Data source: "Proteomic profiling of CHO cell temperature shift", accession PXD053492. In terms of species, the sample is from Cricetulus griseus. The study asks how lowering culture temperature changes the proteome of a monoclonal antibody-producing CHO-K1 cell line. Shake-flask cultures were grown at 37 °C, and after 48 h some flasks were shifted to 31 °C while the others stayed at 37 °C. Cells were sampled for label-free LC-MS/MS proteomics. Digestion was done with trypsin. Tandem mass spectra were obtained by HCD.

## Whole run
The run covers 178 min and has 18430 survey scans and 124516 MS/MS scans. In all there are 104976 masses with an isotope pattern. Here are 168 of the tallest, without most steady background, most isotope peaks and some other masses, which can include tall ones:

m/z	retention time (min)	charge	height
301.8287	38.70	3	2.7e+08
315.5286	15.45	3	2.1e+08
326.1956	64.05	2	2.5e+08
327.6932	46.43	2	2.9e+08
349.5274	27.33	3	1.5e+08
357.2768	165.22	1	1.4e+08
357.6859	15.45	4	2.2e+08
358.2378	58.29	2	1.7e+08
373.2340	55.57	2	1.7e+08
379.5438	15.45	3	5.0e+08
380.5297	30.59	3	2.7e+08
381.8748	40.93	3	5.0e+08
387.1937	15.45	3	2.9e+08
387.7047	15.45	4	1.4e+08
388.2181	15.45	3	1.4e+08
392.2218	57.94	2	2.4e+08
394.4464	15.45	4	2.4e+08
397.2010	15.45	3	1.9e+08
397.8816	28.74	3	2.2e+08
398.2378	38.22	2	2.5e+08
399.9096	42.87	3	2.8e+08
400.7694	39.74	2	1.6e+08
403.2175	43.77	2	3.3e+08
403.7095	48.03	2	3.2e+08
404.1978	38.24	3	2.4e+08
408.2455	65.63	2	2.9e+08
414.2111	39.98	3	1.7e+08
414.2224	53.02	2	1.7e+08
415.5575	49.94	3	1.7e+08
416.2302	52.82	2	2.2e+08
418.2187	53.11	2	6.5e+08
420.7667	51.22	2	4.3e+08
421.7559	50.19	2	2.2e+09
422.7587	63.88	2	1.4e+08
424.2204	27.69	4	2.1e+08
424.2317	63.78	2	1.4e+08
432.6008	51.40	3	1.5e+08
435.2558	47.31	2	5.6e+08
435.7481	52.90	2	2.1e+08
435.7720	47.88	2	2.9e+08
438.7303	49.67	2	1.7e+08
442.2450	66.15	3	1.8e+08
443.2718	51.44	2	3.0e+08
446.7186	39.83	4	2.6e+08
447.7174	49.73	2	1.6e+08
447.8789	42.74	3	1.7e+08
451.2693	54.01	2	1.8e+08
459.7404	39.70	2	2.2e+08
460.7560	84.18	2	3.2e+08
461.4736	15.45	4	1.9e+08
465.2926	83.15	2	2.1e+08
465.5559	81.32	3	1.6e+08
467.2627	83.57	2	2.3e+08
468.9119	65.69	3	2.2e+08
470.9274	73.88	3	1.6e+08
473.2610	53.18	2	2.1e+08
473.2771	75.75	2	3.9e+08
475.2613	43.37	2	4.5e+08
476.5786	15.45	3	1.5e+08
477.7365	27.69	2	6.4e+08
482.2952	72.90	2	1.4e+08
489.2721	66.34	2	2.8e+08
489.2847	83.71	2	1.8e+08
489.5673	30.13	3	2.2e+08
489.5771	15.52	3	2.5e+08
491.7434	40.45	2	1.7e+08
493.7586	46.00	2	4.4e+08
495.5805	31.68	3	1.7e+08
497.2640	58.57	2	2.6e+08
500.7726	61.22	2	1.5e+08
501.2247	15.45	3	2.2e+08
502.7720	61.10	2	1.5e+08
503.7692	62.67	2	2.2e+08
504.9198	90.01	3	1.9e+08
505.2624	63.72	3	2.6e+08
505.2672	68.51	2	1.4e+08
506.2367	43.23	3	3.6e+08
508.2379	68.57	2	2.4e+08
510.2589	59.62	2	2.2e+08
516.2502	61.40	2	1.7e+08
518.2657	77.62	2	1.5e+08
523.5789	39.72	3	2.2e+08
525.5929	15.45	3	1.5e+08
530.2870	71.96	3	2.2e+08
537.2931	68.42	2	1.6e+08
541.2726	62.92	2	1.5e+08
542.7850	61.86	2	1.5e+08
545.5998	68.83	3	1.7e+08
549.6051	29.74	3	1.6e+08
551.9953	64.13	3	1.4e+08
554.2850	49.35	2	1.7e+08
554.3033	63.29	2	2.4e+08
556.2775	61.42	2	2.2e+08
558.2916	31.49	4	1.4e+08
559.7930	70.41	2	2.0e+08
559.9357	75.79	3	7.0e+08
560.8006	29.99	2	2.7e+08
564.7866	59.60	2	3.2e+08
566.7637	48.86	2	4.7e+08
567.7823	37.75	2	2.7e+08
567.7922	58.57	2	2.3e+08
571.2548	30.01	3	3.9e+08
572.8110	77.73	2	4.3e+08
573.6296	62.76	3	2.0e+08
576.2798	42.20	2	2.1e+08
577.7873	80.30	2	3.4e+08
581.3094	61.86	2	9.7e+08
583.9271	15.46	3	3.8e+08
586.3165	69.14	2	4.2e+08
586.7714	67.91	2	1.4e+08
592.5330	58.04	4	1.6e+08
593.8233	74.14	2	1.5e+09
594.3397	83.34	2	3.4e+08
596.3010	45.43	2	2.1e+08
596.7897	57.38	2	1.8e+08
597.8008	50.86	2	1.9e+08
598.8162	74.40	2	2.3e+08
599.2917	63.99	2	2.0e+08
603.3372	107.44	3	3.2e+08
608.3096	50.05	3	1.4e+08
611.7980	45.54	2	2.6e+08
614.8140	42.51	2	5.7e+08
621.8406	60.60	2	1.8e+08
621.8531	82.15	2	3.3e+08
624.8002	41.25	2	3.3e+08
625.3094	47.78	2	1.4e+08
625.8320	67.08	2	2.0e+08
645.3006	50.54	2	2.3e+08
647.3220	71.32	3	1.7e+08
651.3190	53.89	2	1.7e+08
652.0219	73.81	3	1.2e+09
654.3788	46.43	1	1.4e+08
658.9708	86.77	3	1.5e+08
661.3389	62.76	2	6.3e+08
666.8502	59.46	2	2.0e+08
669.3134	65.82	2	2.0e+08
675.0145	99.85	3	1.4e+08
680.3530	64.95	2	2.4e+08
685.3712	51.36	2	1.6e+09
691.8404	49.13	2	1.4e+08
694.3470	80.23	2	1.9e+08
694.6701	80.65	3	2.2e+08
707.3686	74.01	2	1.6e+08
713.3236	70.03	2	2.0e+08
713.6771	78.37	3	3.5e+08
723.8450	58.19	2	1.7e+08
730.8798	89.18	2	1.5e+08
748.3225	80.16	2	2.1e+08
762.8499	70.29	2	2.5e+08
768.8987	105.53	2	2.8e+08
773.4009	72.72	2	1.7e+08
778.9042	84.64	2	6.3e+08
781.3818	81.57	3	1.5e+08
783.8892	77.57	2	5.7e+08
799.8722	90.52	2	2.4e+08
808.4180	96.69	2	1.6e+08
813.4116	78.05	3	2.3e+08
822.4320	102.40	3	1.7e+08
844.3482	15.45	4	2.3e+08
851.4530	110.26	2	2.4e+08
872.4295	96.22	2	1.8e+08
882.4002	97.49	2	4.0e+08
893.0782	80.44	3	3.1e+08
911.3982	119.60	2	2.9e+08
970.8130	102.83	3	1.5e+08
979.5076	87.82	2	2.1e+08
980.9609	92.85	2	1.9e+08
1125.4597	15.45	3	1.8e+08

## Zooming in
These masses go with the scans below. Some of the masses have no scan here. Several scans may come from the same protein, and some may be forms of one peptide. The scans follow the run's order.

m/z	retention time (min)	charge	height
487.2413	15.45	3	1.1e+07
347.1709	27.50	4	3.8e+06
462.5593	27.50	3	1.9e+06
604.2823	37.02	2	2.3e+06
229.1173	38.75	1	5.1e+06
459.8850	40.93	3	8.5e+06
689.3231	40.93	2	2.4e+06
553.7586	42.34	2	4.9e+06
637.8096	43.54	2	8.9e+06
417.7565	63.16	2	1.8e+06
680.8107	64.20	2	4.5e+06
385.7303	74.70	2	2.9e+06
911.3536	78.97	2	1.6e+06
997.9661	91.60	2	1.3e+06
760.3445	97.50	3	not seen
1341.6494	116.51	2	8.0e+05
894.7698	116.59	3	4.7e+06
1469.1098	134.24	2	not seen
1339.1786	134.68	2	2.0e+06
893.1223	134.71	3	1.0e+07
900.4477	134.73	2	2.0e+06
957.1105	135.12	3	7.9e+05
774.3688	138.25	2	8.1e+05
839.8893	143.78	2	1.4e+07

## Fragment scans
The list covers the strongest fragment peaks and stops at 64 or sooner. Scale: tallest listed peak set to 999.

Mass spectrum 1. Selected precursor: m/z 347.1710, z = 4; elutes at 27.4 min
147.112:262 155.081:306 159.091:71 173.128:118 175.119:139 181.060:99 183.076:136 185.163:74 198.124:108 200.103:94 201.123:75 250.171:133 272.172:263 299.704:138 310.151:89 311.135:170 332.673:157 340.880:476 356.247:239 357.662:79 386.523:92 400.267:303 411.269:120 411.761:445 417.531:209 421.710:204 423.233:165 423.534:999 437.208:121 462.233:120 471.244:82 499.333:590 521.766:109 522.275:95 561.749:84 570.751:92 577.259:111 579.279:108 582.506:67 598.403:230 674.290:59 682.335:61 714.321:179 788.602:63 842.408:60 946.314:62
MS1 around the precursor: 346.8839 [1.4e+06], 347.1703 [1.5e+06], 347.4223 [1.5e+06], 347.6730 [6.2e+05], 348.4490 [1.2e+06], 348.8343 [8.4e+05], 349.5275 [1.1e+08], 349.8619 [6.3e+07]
Peptide candidates:
  VEDTVKHDWEK	0.99
Protein: Thioredoxin reductase 1, cytoplasmic (A0A8C2M8P0)
Labelled peaks: y1 = 147.112 | y6²⁺ = 421.710 | y5 = 714.321 | y3 = 462.233 | y4 = 577.259 | y8²⁺ = 521.766 | y9²⁺ = 579.279 | y9³⁺ = 386.523 | y7²⁺ = 471.244 | y5²⁺ = 357.662 | a2 = 201.123 | W immonium = 159.091 | y6 = 842.408

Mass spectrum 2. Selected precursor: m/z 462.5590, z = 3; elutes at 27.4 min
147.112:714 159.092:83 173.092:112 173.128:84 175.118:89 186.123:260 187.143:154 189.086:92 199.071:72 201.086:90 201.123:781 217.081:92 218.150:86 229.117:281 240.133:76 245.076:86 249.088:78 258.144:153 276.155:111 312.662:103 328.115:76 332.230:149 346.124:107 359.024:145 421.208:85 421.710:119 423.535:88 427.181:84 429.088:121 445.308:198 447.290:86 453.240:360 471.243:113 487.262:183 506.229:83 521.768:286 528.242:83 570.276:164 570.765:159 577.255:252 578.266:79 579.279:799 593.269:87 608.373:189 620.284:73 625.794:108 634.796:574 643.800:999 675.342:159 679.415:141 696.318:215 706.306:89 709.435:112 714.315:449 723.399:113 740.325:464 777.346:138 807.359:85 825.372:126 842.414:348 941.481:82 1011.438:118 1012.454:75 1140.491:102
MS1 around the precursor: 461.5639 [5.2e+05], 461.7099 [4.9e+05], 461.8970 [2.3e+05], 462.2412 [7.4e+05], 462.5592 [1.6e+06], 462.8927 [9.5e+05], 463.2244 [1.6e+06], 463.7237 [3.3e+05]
The same neutral mass as scan 1, at another charge and at about the same time. Shared peaks include that scan's y1, y4, y5, y6, y6²⁺, y7²⁺, y8²⁺ and y9²⁺.
Peptide candidates:
  VEDTVKHDWEK	0.99
Protein: Thioredoxin reductase 1, cytoplasmic (A0A8C2M8P0)
Labelled peaks: y10²⁺ = 643.800 | y9²⁺ = 579.279 | a2 = 201.123 | y1 = 147.112 | y10-H2O²⁺ = 634.796 | y5 = 714.315 | y6 = 842.414 | y8²⁺ = 521.768 | b2 = 229.117 | y4 = 577.255 | y9-H2O²⁺ = 570.276 | y9-NH3²⁺ = 570.765 | y2-H2O = 258.144 | y6²⁺ = 421.710 | y7²⁺ = 471.243 | y2 = 276.155 | internal EDT = 346.124 | internal DT-CO = 189.086 | internal DT = 217.081 | internal ED = 245.076 | b4-H2O = 427.181 | W immonium = 159.092 | y7 = 941.481 | internal EDT-H2O = 328.115 | b10²⁺ = 620.284 | internal DT-H2O = 199.071
Apparently also in the isolation window: M(ox)KETAEAYLGKK, charge 3, m/z 462.24; its peaks: y3 = 332.230 | y4 = 445.308 | b4 = 506.229 | y5 = 608.373 | y6 = 679.415 | b6 = 706.306 | b7 = 777.346

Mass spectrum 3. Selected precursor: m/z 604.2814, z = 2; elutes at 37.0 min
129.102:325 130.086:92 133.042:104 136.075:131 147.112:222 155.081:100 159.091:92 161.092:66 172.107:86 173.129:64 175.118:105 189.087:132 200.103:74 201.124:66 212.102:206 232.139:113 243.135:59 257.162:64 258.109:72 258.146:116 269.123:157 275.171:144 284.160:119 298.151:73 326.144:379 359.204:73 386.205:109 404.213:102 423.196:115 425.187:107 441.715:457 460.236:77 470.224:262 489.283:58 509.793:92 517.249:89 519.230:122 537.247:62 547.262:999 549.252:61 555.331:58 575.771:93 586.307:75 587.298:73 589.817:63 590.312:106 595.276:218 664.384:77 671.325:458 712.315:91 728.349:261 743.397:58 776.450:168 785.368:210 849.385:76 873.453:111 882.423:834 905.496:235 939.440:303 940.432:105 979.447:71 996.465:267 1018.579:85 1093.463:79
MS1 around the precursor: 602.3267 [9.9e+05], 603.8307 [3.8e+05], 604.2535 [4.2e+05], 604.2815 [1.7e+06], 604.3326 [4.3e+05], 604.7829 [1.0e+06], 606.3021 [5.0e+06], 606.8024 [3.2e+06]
Peptide candidates:
  GGPGGPGGPGGPMGR	0.99
Protein: RNA-binding protein EWS (Ewsr1, A0A8C2LTC7)
Labelled peaks: y13²⁺ = 547.262 | y10 = 882.423 | y7 = 671.325 | y10²⁺ = 441.715 | b5 = 326.144 | y11 = 939.440 | y12 = 996.465 | y11²⁺ = 470.224 | y8 = 728.349 | p-H2O²⁺ = 595.276 | y9 = 785.368 | b3 = 212.102 | b4 = 269.123 | b8-H2O = 519.230 | b6 = 423.196 | y2 = 232.139 | y1 = 175.118 | internal GP = 155.081 | y14²⁺ = 575.771 | y5 = 517.249 | y4 = 460.236 | a5 = 298.151 | y12-NH3 = 979.447 | b8 = 537.247

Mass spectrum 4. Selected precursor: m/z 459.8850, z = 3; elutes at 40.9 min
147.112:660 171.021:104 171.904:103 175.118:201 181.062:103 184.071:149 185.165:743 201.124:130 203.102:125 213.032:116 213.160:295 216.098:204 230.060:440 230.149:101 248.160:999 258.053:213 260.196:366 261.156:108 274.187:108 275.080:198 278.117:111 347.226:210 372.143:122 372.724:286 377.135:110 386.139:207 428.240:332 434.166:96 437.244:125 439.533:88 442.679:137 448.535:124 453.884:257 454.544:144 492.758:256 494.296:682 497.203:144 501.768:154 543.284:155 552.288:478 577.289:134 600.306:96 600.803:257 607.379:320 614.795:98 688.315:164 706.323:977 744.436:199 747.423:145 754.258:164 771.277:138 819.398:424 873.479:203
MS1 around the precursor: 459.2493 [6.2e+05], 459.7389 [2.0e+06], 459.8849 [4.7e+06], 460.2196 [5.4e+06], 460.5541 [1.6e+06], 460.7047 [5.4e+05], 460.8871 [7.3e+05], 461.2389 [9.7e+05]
Peptide candidates:
  C(cam)NTEEHIFVTK	0.99
Protein: Lysosome-associated membrane glycoprotein 1 (LAMP1, P49129)
Labelled peaks: y2 = 248.160 | y4 = 494.296 | y1 = 147.112 | y9²⁺ = 552.288 | y7-H2O²⁺ = 428.240 | y5 = 607.379 | y6²⁺ = 372.724 | p-H2O³⁺ = 453.884 | y8-H2O²⁺ = 492.758 | b2-NH3 = 258.053 | y3 = 347.226 | b6²⁺ = 386.139 | internal NT = 216.098 | y7 = 873.479 | y6 = 744.436 | b2 = 275.080 | y9-H2O²⁺ = 543.284 | y8²⁺ = 501.768 | b6 = 771.277 | b7²⁺ = 442.679 | internal VT = 201.124 | y7²⁺ = 437.244 | b6-H2O²⁺ = 377.135 | y2-H2O = 230.149 | b7-NH3²⁺ = 434.166 | y10-H2O²⁺ = 600.306

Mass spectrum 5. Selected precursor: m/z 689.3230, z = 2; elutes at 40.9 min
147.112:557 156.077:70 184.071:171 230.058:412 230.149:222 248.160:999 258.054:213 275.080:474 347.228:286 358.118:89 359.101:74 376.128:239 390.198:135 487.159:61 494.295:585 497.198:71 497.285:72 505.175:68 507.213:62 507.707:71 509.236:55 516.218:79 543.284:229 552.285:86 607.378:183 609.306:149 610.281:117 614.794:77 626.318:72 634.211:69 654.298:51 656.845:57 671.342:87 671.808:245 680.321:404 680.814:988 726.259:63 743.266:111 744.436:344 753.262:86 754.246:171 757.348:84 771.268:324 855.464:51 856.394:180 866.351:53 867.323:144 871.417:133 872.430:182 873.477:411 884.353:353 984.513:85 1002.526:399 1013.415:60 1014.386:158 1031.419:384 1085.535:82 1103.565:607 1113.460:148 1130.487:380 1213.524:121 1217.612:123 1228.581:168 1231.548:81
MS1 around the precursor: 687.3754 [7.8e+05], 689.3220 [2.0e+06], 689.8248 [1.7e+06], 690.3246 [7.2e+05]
Same neutral mass as scan 4, at another charge and at about the same time. The peaks in common include that scan's y1, y2, y3, y4, y5, y6, y7 and y9²⁺.
Peptide candidates:
  C(cam)NTEEHIFVTK	0.99
Protein: Lysosome-associated membrane glycoprotein 1 (LAMP1, P49129)
Labelled peaks: y2 = 248.160 | p-NH3²⁺ = 680.814 | y9 = 1103.565 | y4 = 494.295 | y1 = 147.112 | b2 = 275.080 | y7 = 873.477 | p-H2O²⁺ = 680.321 | y8 = 1002.526 | b8 = 1031.419 | b9 = 1130.487 | b7 = 884.353 | y6 = 744.436 | b6 = 771.268 | y3 = 347.228 | b3 = 376.128 | y9-H2O²⁺ = 543.284 | y2-H2O = 230.149 | b2-NH3 = 258.054 | y5 = 607.378 | b6-NH3 = 754.246 | b8-NH3 = 1014.386 | y10²⁺ = 609.306 | b9-NH3 = 1113.460 | b7-NH3 = 867.323 | y10 = 1217.612 | b10-H2O = 1213.524 | b3-H2O = 358.118 | y9²⁺ = 552.285 | b6-H2O = 753.262 | y8-H2O = 984.513 | b10 = 1231.548 | b8²⁺ = 516.218 | b3-NH3 = 359.101 | internal HIFV = 497.285 | internal TEEH = 497.198 | b8-NH3²⁺ = 507.707 | b5 = 634.211 | b4 = 505.175 | b8-H2O²⁺ = 507.213 | b4-H2O = 487.159 | b8-H2O = 1013.415 | internal EEHI = 509.236 | b7-H2O = 866.351 | y7-H2O = 855.464

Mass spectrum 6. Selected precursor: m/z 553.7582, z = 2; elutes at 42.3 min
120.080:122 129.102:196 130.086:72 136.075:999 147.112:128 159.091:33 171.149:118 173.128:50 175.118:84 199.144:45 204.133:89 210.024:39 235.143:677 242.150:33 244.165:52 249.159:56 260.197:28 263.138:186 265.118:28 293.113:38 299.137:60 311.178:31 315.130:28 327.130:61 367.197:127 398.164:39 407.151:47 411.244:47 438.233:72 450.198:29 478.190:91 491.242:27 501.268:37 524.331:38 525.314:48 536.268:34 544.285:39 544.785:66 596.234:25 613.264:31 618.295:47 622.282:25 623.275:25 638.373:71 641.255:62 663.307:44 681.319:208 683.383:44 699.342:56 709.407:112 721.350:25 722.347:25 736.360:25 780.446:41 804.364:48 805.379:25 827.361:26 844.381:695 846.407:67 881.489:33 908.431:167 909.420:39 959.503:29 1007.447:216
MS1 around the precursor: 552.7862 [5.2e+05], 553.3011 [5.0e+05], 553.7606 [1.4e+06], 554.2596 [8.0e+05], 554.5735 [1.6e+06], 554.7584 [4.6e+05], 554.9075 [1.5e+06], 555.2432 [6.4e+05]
Peptide candidates:
  VYYENAYGK	0.99
Protein: Thioredoxin reductase 1, cytoplasmic (A0A8C2M8P0)
Labelled peaks: Y immonium = 136.075 | y7 = 844.381 | a2 = 235.143 | y8 = 1007.447 | y6 = 681.319 | y1-H2O = 129.102 | b2 = 263.138 | y1 = 147.112 | y3 = 367.197 | internal YENA = 478.190 | y2 = 204.133 | y1-NH3 = 130.086 | y4 = 438.233 | internal YY = 327.130 | internal YY-CO = 299.137 | y6-H2O = 663.307 | internal YE = 293.113 | internal ENA = 315.130 | internal YE-CO = 265.118 | y7-NH3 = 827.361

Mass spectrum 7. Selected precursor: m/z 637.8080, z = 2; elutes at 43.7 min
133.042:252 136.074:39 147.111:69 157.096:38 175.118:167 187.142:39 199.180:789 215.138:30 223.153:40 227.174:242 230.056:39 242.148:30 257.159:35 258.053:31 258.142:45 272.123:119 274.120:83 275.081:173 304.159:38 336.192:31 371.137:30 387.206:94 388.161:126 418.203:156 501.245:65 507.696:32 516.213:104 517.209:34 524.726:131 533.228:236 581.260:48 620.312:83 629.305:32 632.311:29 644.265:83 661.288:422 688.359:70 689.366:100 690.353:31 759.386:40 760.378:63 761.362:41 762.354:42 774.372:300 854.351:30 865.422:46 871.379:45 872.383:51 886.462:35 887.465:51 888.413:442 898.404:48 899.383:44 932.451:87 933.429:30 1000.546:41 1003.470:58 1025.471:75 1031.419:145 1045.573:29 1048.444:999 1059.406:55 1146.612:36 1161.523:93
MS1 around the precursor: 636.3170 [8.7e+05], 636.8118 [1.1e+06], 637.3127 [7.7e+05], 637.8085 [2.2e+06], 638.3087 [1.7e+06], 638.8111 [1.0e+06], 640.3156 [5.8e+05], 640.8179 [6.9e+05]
Peptide candidates:
  IIC(cam)NLQDNER	0.99
Protein: Thioredoxin reductase 1, cytoplasmic (A0A8C2M8P0)
Labelled peaks: y8 = 1048.444 | a2 = 199.180 | y7 = 888.413 | y5 = 661.288 | y6 = 774.372 | C(cam) immonium = 133.042 | b2 = 227.174 | y4 = 533.228 | internal C(cam)N = 275.081 | y1 = 175.118 | y3 = 418.203 | y8-NH3 = 1031.419 | y8²⁺ = 524.726 | internal IC(cam)N = 388.161 | b3 = 387.206 | y9 = 1161.523 | internal IC(cam) = 274.120 | y5-NH3 = 644.265 | b4 = 501.245 | y7-NH3 = 871.379 | y2 = 304.159 | internal LQ = 242.148

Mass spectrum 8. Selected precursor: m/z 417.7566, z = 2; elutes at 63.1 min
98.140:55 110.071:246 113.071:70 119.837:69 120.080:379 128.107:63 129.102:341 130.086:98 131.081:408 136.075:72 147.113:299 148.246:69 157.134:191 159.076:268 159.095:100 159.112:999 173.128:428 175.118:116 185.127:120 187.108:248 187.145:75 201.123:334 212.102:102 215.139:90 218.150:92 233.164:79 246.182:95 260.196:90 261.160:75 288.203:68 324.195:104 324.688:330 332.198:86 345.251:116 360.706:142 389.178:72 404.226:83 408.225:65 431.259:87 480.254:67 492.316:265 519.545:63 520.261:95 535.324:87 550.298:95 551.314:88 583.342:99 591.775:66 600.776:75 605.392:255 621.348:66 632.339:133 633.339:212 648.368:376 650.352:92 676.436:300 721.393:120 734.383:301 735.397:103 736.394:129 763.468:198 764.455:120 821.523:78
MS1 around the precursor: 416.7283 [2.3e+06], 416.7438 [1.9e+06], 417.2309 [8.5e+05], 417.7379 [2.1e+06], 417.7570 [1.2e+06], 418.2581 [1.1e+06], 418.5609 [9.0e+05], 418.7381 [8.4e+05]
Peptide candidates:
  ASALFVVK	0.99
Protein: Lysosome-associated membrane glycoprotein 1 (LAMP1, P49129)
Labelled peaks: a2 = 131.081 | F immonium = 120.080 | y1-H2O = 129.102 | y6 = 676.436 | y1 = 147.113 | b2 = 159.076 | y4 = 492.316 | y5 = 605.392 | y7 = 763.468 | y3 = 345.251 | b3-H2O = 212.102 | y1-NH3 = 130.086 | y2 = 246.182 | internal ALF = 332.198

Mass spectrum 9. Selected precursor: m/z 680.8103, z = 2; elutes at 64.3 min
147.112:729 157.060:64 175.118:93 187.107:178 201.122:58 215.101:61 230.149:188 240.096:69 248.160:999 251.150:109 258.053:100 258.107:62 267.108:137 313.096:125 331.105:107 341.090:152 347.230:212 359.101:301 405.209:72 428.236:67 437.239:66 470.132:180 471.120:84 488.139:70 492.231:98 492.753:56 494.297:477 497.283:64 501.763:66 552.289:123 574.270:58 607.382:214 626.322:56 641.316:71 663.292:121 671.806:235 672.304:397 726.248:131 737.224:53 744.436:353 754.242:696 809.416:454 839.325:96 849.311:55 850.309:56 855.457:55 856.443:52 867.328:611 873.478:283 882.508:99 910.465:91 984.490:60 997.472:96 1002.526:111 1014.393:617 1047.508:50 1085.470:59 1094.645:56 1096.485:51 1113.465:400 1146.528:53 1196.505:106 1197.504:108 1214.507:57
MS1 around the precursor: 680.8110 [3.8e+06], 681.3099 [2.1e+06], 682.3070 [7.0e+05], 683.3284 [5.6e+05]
Compared with scan 5, this peptide measures about 17.03 Da lighter. The peaks in common include that scan's y2, y3, y4, y5, y6, y7, y8 and y9²⁺. Moved by the same mass: that scan's b2 to 258.053, b3 to 359.101, b4 to 488.139, b6 to 754.242, b7 to 867.328.
Peptide candidates:
  C(cam)N(-nh3)TEEHIFVTK	0.90
Protein: Lysosome-associated membrane glycoprotein 1 (LAMP1, P49129)
Labelled peaks: y2 = 248.160 | y1 = 147.112 | b6 = 754.242 | b8 = 1014.393 | b7 = 867.328 | y4 = 494.297 | b9 = 1113.465 | p-NH3²⁺ = 672.304 | y6 = 744.436 | b3 = 359.101 | y7 = 873.478 | p-H2O²⁺ = 671.806 | y5 = 607.382 | y3 = 347.230 | y2-H2O = 230.149 | b4-H2O = 470.132 | b3-H2O = 341.090 | internal EH = 267.108 | a6 = 726.248 | y9²⁺ = 552.289 | y8 = 1002.526 | internal HI = 251.150 | b10-H2O isotope = 1197.504 | a3 = 331.105 | b10-H2O = 1196.505 | b2 = 258.053 | b4-NH3 = 471.120 | b4 = 488.139 | y7-H2O²⁺ = 428.236 | y7²⁺ = 437.239 | y8²⁺ = 501.763 | internal HIFV = 497.283 | a9 = 1085.470 | internal VT = 201.122 | b10 = 1214.507 | b7-NH3 = 850.309 | b7-H2O = 849.311 | b6-NH3 = 737.224 | y7-NH3 = 856.443

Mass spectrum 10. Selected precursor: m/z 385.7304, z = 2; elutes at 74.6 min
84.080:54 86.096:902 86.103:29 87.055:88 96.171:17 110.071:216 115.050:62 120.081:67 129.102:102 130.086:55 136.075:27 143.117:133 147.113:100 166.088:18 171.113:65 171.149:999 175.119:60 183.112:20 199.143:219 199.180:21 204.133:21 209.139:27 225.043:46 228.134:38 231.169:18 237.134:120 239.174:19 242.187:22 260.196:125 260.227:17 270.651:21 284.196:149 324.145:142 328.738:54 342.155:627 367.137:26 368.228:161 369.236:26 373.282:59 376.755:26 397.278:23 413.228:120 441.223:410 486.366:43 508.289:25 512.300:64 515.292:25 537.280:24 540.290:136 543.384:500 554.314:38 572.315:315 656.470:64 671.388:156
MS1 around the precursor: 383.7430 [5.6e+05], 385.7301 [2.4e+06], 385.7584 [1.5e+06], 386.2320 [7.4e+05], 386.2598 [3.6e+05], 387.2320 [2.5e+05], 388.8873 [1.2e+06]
Peptide candidates:
  VVGFHVL	0.95
Protein: Thioredoxin reductase 1, cytoplasmic (A0A8C2M8P0)
Labelled peaks: a2 = 171.149 | L/I immonium = 86.096 | internal GFH = 342.155 | internal VGFH = 441.223 | y5 = 572.315 | b2 = 199.143 | H immonium = 110.071 | y3 = 368.228 | y6 = 671.388 | b5 = 540.290 | internal HV = 237.134 | F immonium = 120.081 | a5 = 512.300 | internal HV-CO = 209.139 | y4 = 515.292 | b5²⁺ = 270.651 | y2 = 231.169

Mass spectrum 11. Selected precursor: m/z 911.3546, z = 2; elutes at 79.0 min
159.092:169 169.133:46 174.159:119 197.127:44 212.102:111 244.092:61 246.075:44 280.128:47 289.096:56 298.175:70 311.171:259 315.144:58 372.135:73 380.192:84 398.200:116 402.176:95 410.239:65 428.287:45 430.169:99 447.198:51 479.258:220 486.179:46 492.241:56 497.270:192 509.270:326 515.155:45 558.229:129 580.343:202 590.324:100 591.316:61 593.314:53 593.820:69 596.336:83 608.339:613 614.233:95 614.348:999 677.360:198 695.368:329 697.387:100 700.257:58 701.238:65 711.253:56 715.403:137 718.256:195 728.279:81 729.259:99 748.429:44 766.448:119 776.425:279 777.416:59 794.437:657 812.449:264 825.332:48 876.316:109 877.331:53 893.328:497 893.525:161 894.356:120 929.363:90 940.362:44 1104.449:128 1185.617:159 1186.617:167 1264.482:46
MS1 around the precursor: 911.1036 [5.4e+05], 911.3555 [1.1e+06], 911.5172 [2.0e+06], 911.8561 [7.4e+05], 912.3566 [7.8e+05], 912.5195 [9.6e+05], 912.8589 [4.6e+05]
Peptide candidates:
  AGDWQC(cam)PNPGC(cam)GNQNF	0.90
Protein: RNA-binding protein EWS (Ewsr1, A0A8C2LTC7)
Labelled peaks: b6 = 718.256 | W immonium = 159.092 | b5 = 558.229 | y10 = 1104.449 | b4 = 430.169 | a4 = 402.176 | b8 = 929.363 | b6-NH3 = 701.238 | b3 = 244.092 | y2 = 280.128 | y11 = 1264.482

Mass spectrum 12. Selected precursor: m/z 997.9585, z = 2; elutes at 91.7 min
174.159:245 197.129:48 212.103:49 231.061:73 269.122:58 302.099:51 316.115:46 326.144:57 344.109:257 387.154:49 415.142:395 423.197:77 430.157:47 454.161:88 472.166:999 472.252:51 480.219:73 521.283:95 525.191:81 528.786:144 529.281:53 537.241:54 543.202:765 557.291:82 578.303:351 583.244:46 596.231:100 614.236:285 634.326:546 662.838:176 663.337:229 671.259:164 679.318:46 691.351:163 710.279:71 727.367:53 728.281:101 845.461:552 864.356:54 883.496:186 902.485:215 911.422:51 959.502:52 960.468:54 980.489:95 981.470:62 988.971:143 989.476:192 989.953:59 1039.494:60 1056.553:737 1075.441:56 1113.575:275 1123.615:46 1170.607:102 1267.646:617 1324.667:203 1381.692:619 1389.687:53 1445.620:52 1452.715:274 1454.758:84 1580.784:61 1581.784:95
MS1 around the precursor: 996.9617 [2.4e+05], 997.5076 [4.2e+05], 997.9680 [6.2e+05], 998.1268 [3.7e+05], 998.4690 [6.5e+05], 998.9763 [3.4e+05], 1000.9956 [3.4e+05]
Peptide candidates:
  GGPGGPGGPGGPMGRMGGRGGDR via the M+1 peak	0.65
Protein: RNA-binding protein EWS (Ewsr1, A0A8C2LTC7), if the peptide is right
Labelled peaks: b6 = 423.197 | b7 = 480.219 | b4 = 269.122 | b5 = 326.144 | b8 = 537.241 | b3 = 212.103

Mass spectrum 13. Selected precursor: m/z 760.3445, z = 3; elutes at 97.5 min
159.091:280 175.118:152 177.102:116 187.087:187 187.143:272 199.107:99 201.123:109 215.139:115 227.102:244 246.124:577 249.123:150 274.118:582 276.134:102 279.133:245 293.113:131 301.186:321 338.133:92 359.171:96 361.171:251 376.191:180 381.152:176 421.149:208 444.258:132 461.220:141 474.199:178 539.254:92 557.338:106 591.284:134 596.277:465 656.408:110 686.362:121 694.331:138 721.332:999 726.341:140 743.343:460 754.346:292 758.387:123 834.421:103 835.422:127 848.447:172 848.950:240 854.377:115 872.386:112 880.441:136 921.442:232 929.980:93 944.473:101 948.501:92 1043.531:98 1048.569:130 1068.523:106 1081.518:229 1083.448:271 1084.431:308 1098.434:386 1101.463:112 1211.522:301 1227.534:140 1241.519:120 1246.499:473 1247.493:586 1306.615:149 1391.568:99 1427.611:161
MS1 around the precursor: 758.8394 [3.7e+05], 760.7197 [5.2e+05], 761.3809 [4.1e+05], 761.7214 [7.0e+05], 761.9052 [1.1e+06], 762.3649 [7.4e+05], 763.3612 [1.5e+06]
Peptide candidates:
  KEYC(cam)ISSDDLFSLPYC(cam)PGK	0.90
Protein: Thioredoxin reductase 1, cytoplasmic (A0A8C2M8P0)
Labelled peaks: y6 = 721.332 | b9 = 1098.434 | y3 = 301.186 | b10 = 1211.522 | p-H2O³⁺ = 754.346 | y6²⁺ = 361.171 | y8 = 921.442 | b12-H2O = 1427.611 | y4 = 461.220 | b5 = 694.331 | y9 = 1068.523 | y7 = 834.421

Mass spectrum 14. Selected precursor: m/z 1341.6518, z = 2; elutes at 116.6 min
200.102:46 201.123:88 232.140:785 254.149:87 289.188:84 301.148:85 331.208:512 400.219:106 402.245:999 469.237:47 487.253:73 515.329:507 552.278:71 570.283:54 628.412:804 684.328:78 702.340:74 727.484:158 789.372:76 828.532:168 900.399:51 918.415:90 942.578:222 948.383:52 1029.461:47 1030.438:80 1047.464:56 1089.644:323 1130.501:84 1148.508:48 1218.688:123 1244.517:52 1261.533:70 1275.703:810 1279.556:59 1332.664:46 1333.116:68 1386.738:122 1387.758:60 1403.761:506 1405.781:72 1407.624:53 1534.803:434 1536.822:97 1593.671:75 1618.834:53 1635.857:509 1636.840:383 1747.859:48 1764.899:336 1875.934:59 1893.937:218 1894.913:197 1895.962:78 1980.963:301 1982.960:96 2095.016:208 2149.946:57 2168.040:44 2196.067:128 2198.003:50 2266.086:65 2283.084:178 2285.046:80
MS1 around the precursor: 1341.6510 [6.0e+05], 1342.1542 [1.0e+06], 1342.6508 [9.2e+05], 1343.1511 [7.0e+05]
Peptide candidates:
  VTAQSTNSEETMQGEFNTVLLAVGR	0.99
Protein: Thioredoxin reductase 1, cytoplasmic (A0A8C2M8P0)
Labelled peaks: y4 = 402.245 | y12 = 1275.703 | y6 = 628.412 | y2 = 232.140 | y3 = 331.208 | y15 = 1635.857 | y5 = 515.329 | y13 = 1403.761 | y14 = 1534.803 | y16 = 1764.899 | y10 = 1089.644 | y18 = 1980.963 | y9 = 942.578 | y17 = 1893.937 | y19 = 2095.016 | y21 = 2283.084 | y8 = 828.532 | y7 = 727.484 | y20 = 2196.067 | y11 = 1218.688 | y13-NH3 = 1386.738 | b4 = 400.219 | b9 = 918.415 | b2 = 201.123 | b3-H2O = 254.149 | internal TAQ = 301.148 | b11-H2O = 1130.501 | b10-NH3 = 1030.438 | b7-H2O = 684.328 | b8 = 789.372 | b15 = 1593.671 | b7 = 702.340 | b5 = 487.253 | b12-H2O = 1261.533 | y21-NH3 = 2266.086 | b12 = 1279.556 | y17-H2O = 1875.934 | b20-H2O = 2149.946 | b10 = 1047.464 | b6-H2O = 570.283 | y15-NH3 = 1618.834 | b13 = 1407.624 | b9-H2O = 900.399 | y16-NH3 = 1747.859 | b11 = 1148.508 | b10-H2O = 1029.461 | b5-H2O = 469.237 | p-H2O²⁺ = 1332.664 | internal AQ = 200.102

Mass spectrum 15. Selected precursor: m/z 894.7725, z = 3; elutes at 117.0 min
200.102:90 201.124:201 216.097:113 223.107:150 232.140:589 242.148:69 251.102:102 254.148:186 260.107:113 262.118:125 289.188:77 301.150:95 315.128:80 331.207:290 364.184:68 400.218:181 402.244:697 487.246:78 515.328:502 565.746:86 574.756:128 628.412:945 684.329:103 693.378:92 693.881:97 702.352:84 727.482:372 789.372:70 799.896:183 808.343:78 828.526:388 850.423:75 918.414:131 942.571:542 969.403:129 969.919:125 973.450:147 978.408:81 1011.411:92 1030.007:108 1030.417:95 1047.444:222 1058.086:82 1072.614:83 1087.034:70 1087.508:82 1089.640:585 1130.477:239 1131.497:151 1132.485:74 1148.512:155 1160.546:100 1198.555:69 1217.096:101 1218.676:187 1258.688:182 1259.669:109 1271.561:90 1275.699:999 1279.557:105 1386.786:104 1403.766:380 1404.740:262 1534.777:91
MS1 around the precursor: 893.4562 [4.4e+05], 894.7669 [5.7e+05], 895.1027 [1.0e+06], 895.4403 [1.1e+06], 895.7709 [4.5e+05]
The same neutral mass as scan 14, at another charge and at about the same time. Recurring here: that scan's y6, y7, y8, y9, y10, y11, y12 and y13.
Peptide candidates:
  VTAQSTNSEETMQGEFNTVLLAVGR	0.99
Protein: Thioredoxin reductase 1, cytoplasmic (A0A8C2M8P0)
Labelled peaks: y12 = 1275.699 | y6 = 628.412 | y4 = 402.244 | y2 = 232.140 | y10 = 1089.640 | y9 = 942.571 | y5 = 515.328 | y8 = 828.526 | y13 = 1403.766 | y7 = 727.482 | y3 = 331.207 | b11-H2O = 1130.477 | b10 = 1047.444 | b2 = 201.124 | y11 = 1218.676 | b3-H2O = 254.148 | y12-NH3 = 1258.688 | b4 = 400.218 | b11 = 1148.512 | b9 = 918.414 | internal FN = 262.118 | internal MQ = 260.107 | internal QS = 216.097 | b12 = 1279.557 | b7-H2O = 684.329 | y13-NH3²⁺ = 693.881 | b10-NH3 = 1030.417 | internal TAQ = 301.150 | y13-H2O²⁺ = 693.378 | internal AQ = 200.102 | y10-NH3 = 1072.614 | internal QGE = 315.128 | b5 = 487.246 | b8 = 789.372

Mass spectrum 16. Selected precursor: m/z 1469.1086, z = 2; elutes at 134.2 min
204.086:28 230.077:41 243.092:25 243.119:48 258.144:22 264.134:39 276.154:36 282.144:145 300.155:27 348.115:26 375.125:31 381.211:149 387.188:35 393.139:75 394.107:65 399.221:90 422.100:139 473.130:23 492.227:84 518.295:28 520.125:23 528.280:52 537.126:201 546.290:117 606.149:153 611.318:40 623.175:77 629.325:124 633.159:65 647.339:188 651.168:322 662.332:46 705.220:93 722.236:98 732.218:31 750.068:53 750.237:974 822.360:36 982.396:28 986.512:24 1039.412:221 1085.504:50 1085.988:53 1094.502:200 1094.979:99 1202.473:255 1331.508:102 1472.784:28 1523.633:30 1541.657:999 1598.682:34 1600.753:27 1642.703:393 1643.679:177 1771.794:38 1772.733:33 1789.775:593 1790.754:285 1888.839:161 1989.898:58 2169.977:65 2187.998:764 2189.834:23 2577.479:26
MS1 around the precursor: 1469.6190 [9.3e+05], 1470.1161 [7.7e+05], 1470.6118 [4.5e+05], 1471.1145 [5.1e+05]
Peptide candidates:
  C(pyrocam)DYDNVPTTVFTPLEYGC(cam)C(cam)GLSEEK	0.70
Protein: Thioredoxin reductase 1, cytoplasmic (A0A8C2M8P0), if the peptide is right
Labelled peaks: y13 = 1541.657 | b6 = 750.237 | y19 = 2187.998 | y15 = 1789.775 | y14 = 1642.703 | b5 = 651.168 | y10 = 1202.473 | y9 = 1039.412 | b4 = 537.126 | y19²⁺ = 1094.502 | internal PTTVFT = 647.339 | y16 = 1888.839 | internal PTT-H2O = 282.144 | b3 = 422.100 | internal PTTVF = 546.290 | y11 = 1331.508 | internal VPTT = 399.221 | y4 = 492.227 | a5 = 623.175 | internal YDN = 393.139 | a3 = 394.107 | y19-H2O = 2169.977 | b5-H2O = 633.159 | y17 = 1989.898 | y19-NH3²⁺ = 1085.988 | y19-H2O²⁺ = 1085.504 | y6 = 662.332 | internal DN = 230.077 | y7 = 822.360 | y2 = 276.154 | y3-H2O = 387.188 | y15-NH3 = 1772.733 | b6-H2O = 732.218 | y13-H2O = 1523.633 | y8 = 982.396 | internal PTT = 300.155 | y2-H2O = 258.144

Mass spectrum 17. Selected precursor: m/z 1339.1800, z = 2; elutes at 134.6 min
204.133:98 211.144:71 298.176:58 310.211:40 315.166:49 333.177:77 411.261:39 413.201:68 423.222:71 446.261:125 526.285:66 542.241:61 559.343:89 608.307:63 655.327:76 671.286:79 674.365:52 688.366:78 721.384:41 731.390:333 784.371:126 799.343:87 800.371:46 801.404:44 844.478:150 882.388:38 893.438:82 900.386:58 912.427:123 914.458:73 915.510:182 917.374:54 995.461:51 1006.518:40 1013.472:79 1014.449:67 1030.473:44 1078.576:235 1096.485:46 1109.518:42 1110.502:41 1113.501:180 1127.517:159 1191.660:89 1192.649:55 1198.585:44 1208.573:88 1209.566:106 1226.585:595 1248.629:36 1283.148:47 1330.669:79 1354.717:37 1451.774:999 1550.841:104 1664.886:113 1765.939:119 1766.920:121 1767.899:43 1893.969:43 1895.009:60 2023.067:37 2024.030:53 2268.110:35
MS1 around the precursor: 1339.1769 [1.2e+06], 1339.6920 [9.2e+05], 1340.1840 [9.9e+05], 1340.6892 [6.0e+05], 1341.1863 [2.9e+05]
Peptide candidates:
  IPVTDEEQTNVPYIYAIGDILEGK	0.98
Protein: Thioredoxin reductase 1, cytoplasmic (A0A8C2M8P0)
Labelled peaks: y13 = 1451.774 | b11 = 1226.585 | y7 = 731.390 | y10 = 1078.576 | y9 = 915.510 | b10 = 1127.517 | y8 = 844.478 | b7 = 784.371 | y4 = 446.261 | b8 = 912.427 | y16 = 1765.939 | y15 = 1664.886 | b11-NH3 = 1209.566 | y14 = 1550.841 | y2 = 204.133 | y5 = 559.343 | y11 = 1191.660 | b11-H2O = 1208.573 | internal PVTDEE = 671.286 | p-NH3²⁺ = 1330.669 | b9 = 1013.472 | y3 = 333.177 | b6 = 655.327 | b2 = 211.144 | internal PVTD = 413.201 | b5 = 526.285 | internal PYIYA = 608.307 | internal PVTDE = 542.241 | internal PVT = 298.176 | y6 = 674.365 | b9-H2O = 995.461 | y3-H2O = 315.166 | a11 = 1198.585 | y17 = 1893.969 | b10-H2O = 1109.518 | b10-NH3 = 1110.502 | b3 = 310.211 | b4 = 411.261 | y12 = 1354.717

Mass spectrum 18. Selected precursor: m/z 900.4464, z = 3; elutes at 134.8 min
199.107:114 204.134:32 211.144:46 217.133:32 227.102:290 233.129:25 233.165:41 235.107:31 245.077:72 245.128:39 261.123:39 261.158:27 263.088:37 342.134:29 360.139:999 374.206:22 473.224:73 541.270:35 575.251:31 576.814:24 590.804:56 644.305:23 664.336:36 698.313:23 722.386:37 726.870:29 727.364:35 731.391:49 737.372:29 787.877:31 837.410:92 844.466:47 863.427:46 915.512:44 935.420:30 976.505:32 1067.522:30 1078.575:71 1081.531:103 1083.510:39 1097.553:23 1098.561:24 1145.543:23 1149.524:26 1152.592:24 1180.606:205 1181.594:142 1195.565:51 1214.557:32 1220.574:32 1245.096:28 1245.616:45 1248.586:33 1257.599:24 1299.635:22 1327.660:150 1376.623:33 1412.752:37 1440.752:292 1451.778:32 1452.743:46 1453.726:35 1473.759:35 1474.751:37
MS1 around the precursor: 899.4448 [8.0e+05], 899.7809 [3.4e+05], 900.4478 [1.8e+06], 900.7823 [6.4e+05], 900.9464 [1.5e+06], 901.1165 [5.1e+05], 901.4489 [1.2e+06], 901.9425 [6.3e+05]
Peptide candidates:
  IPVTDEEQTNVPYIYAIGDILEGK with a sodium ion in place of a proton (+21.982 Da); the site is not settled	0.40
Protein: Thioredoxin reductase 1, cytoplasmic (A0A8C2M8P0), if the peptide is right
Labelled peaks: y10 = 1078.575 | y21²⁺ = 1195.565 | y7 = 731.391 | y8 = 844.466 | b2 = 211.144 | y9 = 915.512 | b11 = 1248.586 | y13 = 1451.778 | a11 = 1220.574 | y2 = 204.134 | y19-H2O²⁺ = 1067.522 | y22²⁺ = 1245.096

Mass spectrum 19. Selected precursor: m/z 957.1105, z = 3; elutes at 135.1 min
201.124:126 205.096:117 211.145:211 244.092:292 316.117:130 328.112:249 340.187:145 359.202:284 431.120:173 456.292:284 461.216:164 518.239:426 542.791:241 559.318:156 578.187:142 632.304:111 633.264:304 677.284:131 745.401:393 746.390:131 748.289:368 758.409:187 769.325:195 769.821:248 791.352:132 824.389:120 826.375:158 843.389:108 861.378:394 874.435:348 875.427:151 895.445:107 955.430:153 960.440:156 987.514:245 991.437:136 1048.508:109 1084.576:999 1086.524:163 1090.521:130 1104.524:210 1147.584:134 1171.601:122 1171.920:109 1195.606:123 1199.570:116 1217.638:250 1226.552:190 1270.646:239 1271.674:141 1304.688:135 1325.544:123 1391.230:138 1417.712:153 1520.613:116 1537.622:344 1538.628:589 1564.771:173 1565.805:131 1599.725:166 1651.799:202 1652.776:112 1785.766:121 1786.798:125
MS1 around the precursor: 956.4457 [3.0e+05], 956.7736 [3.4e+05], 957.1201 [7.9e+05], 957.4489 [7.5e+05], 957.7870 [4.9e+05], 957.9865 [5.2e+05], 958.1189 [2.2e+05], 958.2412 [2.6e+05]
Peptide candidates:
  FGEENIEVYHSFFWPLEWTVPSR	0.90
Protein: Thioredoxin reductase 1, cytoplasmic (A0A8C2M8P0)
Labelled peaks: y9 = 1084.576 | y6 = 745.401 | y7 = 874.435 | y3 = 359.202 | y8 = 987.514 | y9²⁺ = 542.791 | y10 = 1270.646 | y13 = 1651.799 | y12 = 1564.771 | b13 = 1599.725 | y5 = 559.318 | y11 = 1417.712 | internal PLE = 340.187 | b13-H2O²⁺ = 791.352 | y17²⁺ = 1090.521 | y19-NH3²⁺ = 1195.606 | b14 = 1785.766 | b2 = 205.096

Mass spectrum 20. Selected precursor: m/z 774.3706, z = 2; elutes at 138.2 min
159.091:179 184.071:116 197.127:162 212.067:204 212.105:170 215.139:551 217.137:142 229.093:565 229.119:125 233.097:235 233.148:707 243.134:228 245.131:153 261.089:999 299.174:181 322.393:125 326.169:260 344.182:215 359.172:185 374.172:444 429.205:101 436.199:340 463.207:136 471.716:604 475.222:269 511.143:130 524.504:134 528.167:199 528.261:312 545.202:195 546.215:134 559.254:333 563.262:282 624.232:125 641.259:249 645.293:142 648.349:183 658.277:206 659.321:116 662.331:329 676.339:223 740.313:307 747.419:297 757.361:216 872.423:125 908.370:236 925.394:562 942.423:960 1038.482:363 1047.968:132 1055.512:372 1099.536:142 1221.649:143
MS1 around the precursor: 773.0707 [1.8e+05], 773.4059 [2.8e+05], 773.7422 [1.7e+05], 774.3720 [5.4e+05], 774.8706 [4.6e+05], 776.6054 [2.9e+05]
Peptide candidates:
  NNSNDIVNAIMELT	0.99
Protein: Nascent polypeptide-associated complex subunit alpha (LOC100762735, A0A8C2QLF0)
Labelled peaks: internal ME = 261.089 | b9 = 942.423 | y2 = 233.148 | b2 = 229.093 | b9-NH3 = 925.394 | y2-H2O = 215.139 | internal IME = 374.172 | b10 = 1055.512 | b10-NH3 = 1038.482 | b7-NH3 = 740.313 | y4-H2O = 475.222 | b6-NH3 = 641.259 | internal ME-CO = 233.097 | internal EL = 243.134 | b7 = 757.361 | y3-H2O = 344.182 | b6 = 658.277 | b2-NH3 = 212.067 | b5-NH3 = 528.167 | b5 = 545.202 | internal IM = 245.131 | internal IM-CO = 217.137 | internal DI = 229.119

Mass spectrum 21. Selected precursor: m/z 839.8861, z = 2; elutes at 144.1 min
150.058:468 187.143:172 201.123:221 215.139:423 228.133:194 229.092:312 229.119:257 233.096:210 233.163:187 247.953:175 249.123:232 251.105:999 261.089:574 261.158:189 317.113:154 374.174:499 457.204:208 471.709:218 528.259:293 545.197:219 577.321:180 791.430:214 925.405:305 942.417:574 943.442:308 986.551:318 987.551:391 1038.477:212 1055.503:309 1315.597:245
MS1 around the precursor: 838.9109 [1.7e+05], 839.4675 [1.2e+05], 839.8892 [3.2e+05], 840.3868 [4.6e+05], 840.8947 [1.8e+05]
Relative to scan 20, this peptide measures about 131.03 Da heavier. Recurring here: that scan's b2, b5, b9 and b10.
Peptide candidates:
  NNSNDIVNAIMELTM	0.99
Protein: Nascent polypeptide-associated complex subunit alpha (LOC100762735, A0A8C2QLF0)
Labelled peaks: y2 = 251.105 | internal ME = 261.089 | b9 = 942.417 | internal IME = 374.174 | y1 = 150.058 | internal LT = 215.139 | b2 = 229.092 | b10 = 1055.503 | b9-NH3 = 925.405 | internal DI = 229.119 | b12 = 1315.597 | internal DI-CO = 201.123 | b5 = 545.197 | b10-NH3 = 1038.477 | y2-H2O = 233.096 | internal LT-CO = 187.143

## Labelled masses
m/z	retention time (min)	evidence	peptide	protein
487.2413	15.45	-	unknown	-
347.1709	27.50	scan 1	VEDTVKHDWEK	Thioredoxin reductase 1, cytoplasmic (A0A8C2M8P0)
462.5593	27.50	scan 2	VEDTVKHDWEK	Thioredoxin reductase 1, cytoplasmic (A0A8C2M8P0)
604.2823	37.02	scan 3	GGPGGPGGPGGPMGR	Ewsr1
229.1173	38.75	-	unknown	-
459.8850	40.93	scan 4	C(cam)NTEEHIFVTK	LAMP1
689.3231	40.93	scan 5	C(cam)NTEEHIFVTK	LAMP1
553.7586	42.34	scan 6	VYYENAYGK	Thioredoxin reductase 1, cytoplasmic (A0A8C2M8P0)
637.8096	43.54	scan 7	IIC(cam)NLQDNER	Thioredoxin reductase 1, cytoplasmic (A0A8C2M8P0)
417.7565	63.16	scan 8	ASALFVVK	LAMP1
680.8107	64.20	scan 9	C(cam)N(-nh3)TEEHIFVTK	LAMP1
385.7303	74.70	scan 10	VVGFHVL	Thioredoxin reductase 1, cytoplasmic (A0A8C2M8P0)
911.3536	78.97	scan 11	AGDWQC(cam)PNPGC(cam)GNQNF	Ewsr1
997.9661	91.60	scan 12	GGPGGPGGPGGPMGRMGGRGGDR via the M+1 peak (uncertain)	Ewsr1, if the peptide is right
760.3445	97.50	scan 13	KEYC(cam)ISSDDLFSLPYC(cam)PGK	Thioredoxin reductase 1, cytoplasmic (A0A8C2M8P0)
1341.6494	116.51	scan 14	VTAQSTNSEETMQGEFNTVLLAVGR	Thioredoxin reductase 1, cytoplasmic (A0A8C2M8P0)
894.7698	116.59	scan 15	VTAQSTNSEETMQGEFNTVLLAVGR	Thioredoxin reductase 1, cytoplasmic (A0A8C2M8P0)
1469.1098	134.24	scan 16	C(pyrocam)DYDNVPTTVFTPLEYGC(cam)C(cam)GLSEEK (uncertain)	Thioredoxin reductase 1, cytoplasmic (A0A8C2M8P0), if the peptide is right
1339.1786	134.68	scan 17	IPVTDEEQTNVPYIYAIGDILEGK	Thioredoxin reductase 1, cytoplasmic (A0A8C2M8P0)
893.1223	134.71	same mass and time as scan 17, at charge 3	IPVTDEEQTNVPYIYAIGDILEGK	Thioredoxin reductase 1, cytoplasmic (A0A8C2M8P0)
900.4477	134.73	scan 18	IPVTDEEQTNVPYIYAIGDILEGK + a sodium ion in place of a proton (+21.982 Da) (site open) (only a guess)	Thioredoxin reductase 1, cytoplasmic (A0A8C2M8P0), if the peptide is right
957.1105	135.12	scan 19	FGEENIEVYHSFFWPLEWTVPSR	Thioredoxin reductase 1, cytoplasmic (A0A8C2M8P0)
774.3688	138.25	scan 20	NNSNDIVNAIMELT	Nascent polypeptide-associated complex subunit alpha (A0A8C2QLF0)
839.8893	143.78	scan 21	NNSNDIVNAIMELTM	Nascent polypeptide-associated complex subunit alpha (A0A8C2QLF0)

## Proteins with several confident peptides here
- Scans 1, 2, 6, 7, 10, 13, 14, 15, 17 and 19: 8 peptides of Thioredoxin reductase 1, cytoplasmic (A0A8C2M8P0). These scans cover residues 228-238, 263-271, 312-330, 407-431, 454-477, 532-554 and 563-579 of its 635 residues. Scans 16 and 18 may belong here too.
- Scans 3 and 11: 2 peptides of RNA-binding protein EWS (Ewsr1, A0A8C2LTC7). These scans cover residues 477-491 and 524-539 of its 661 residues. Scan 12 may belong here too.
- Scans 4, 5, 8 and 9: 2 peptides of Lysosome-associated membrane glycoprotein 1 (LAMP1, P49129). These scans cover residues 22-29 and 328-338 of its 407 residues.
- Scans 20 and 21: 2 peptides of Nascent polypeptide-associated complex subunit alpha (LOC100762735, A0A8C2QLF0). These scans cover residues 201-215 of its 215 residues.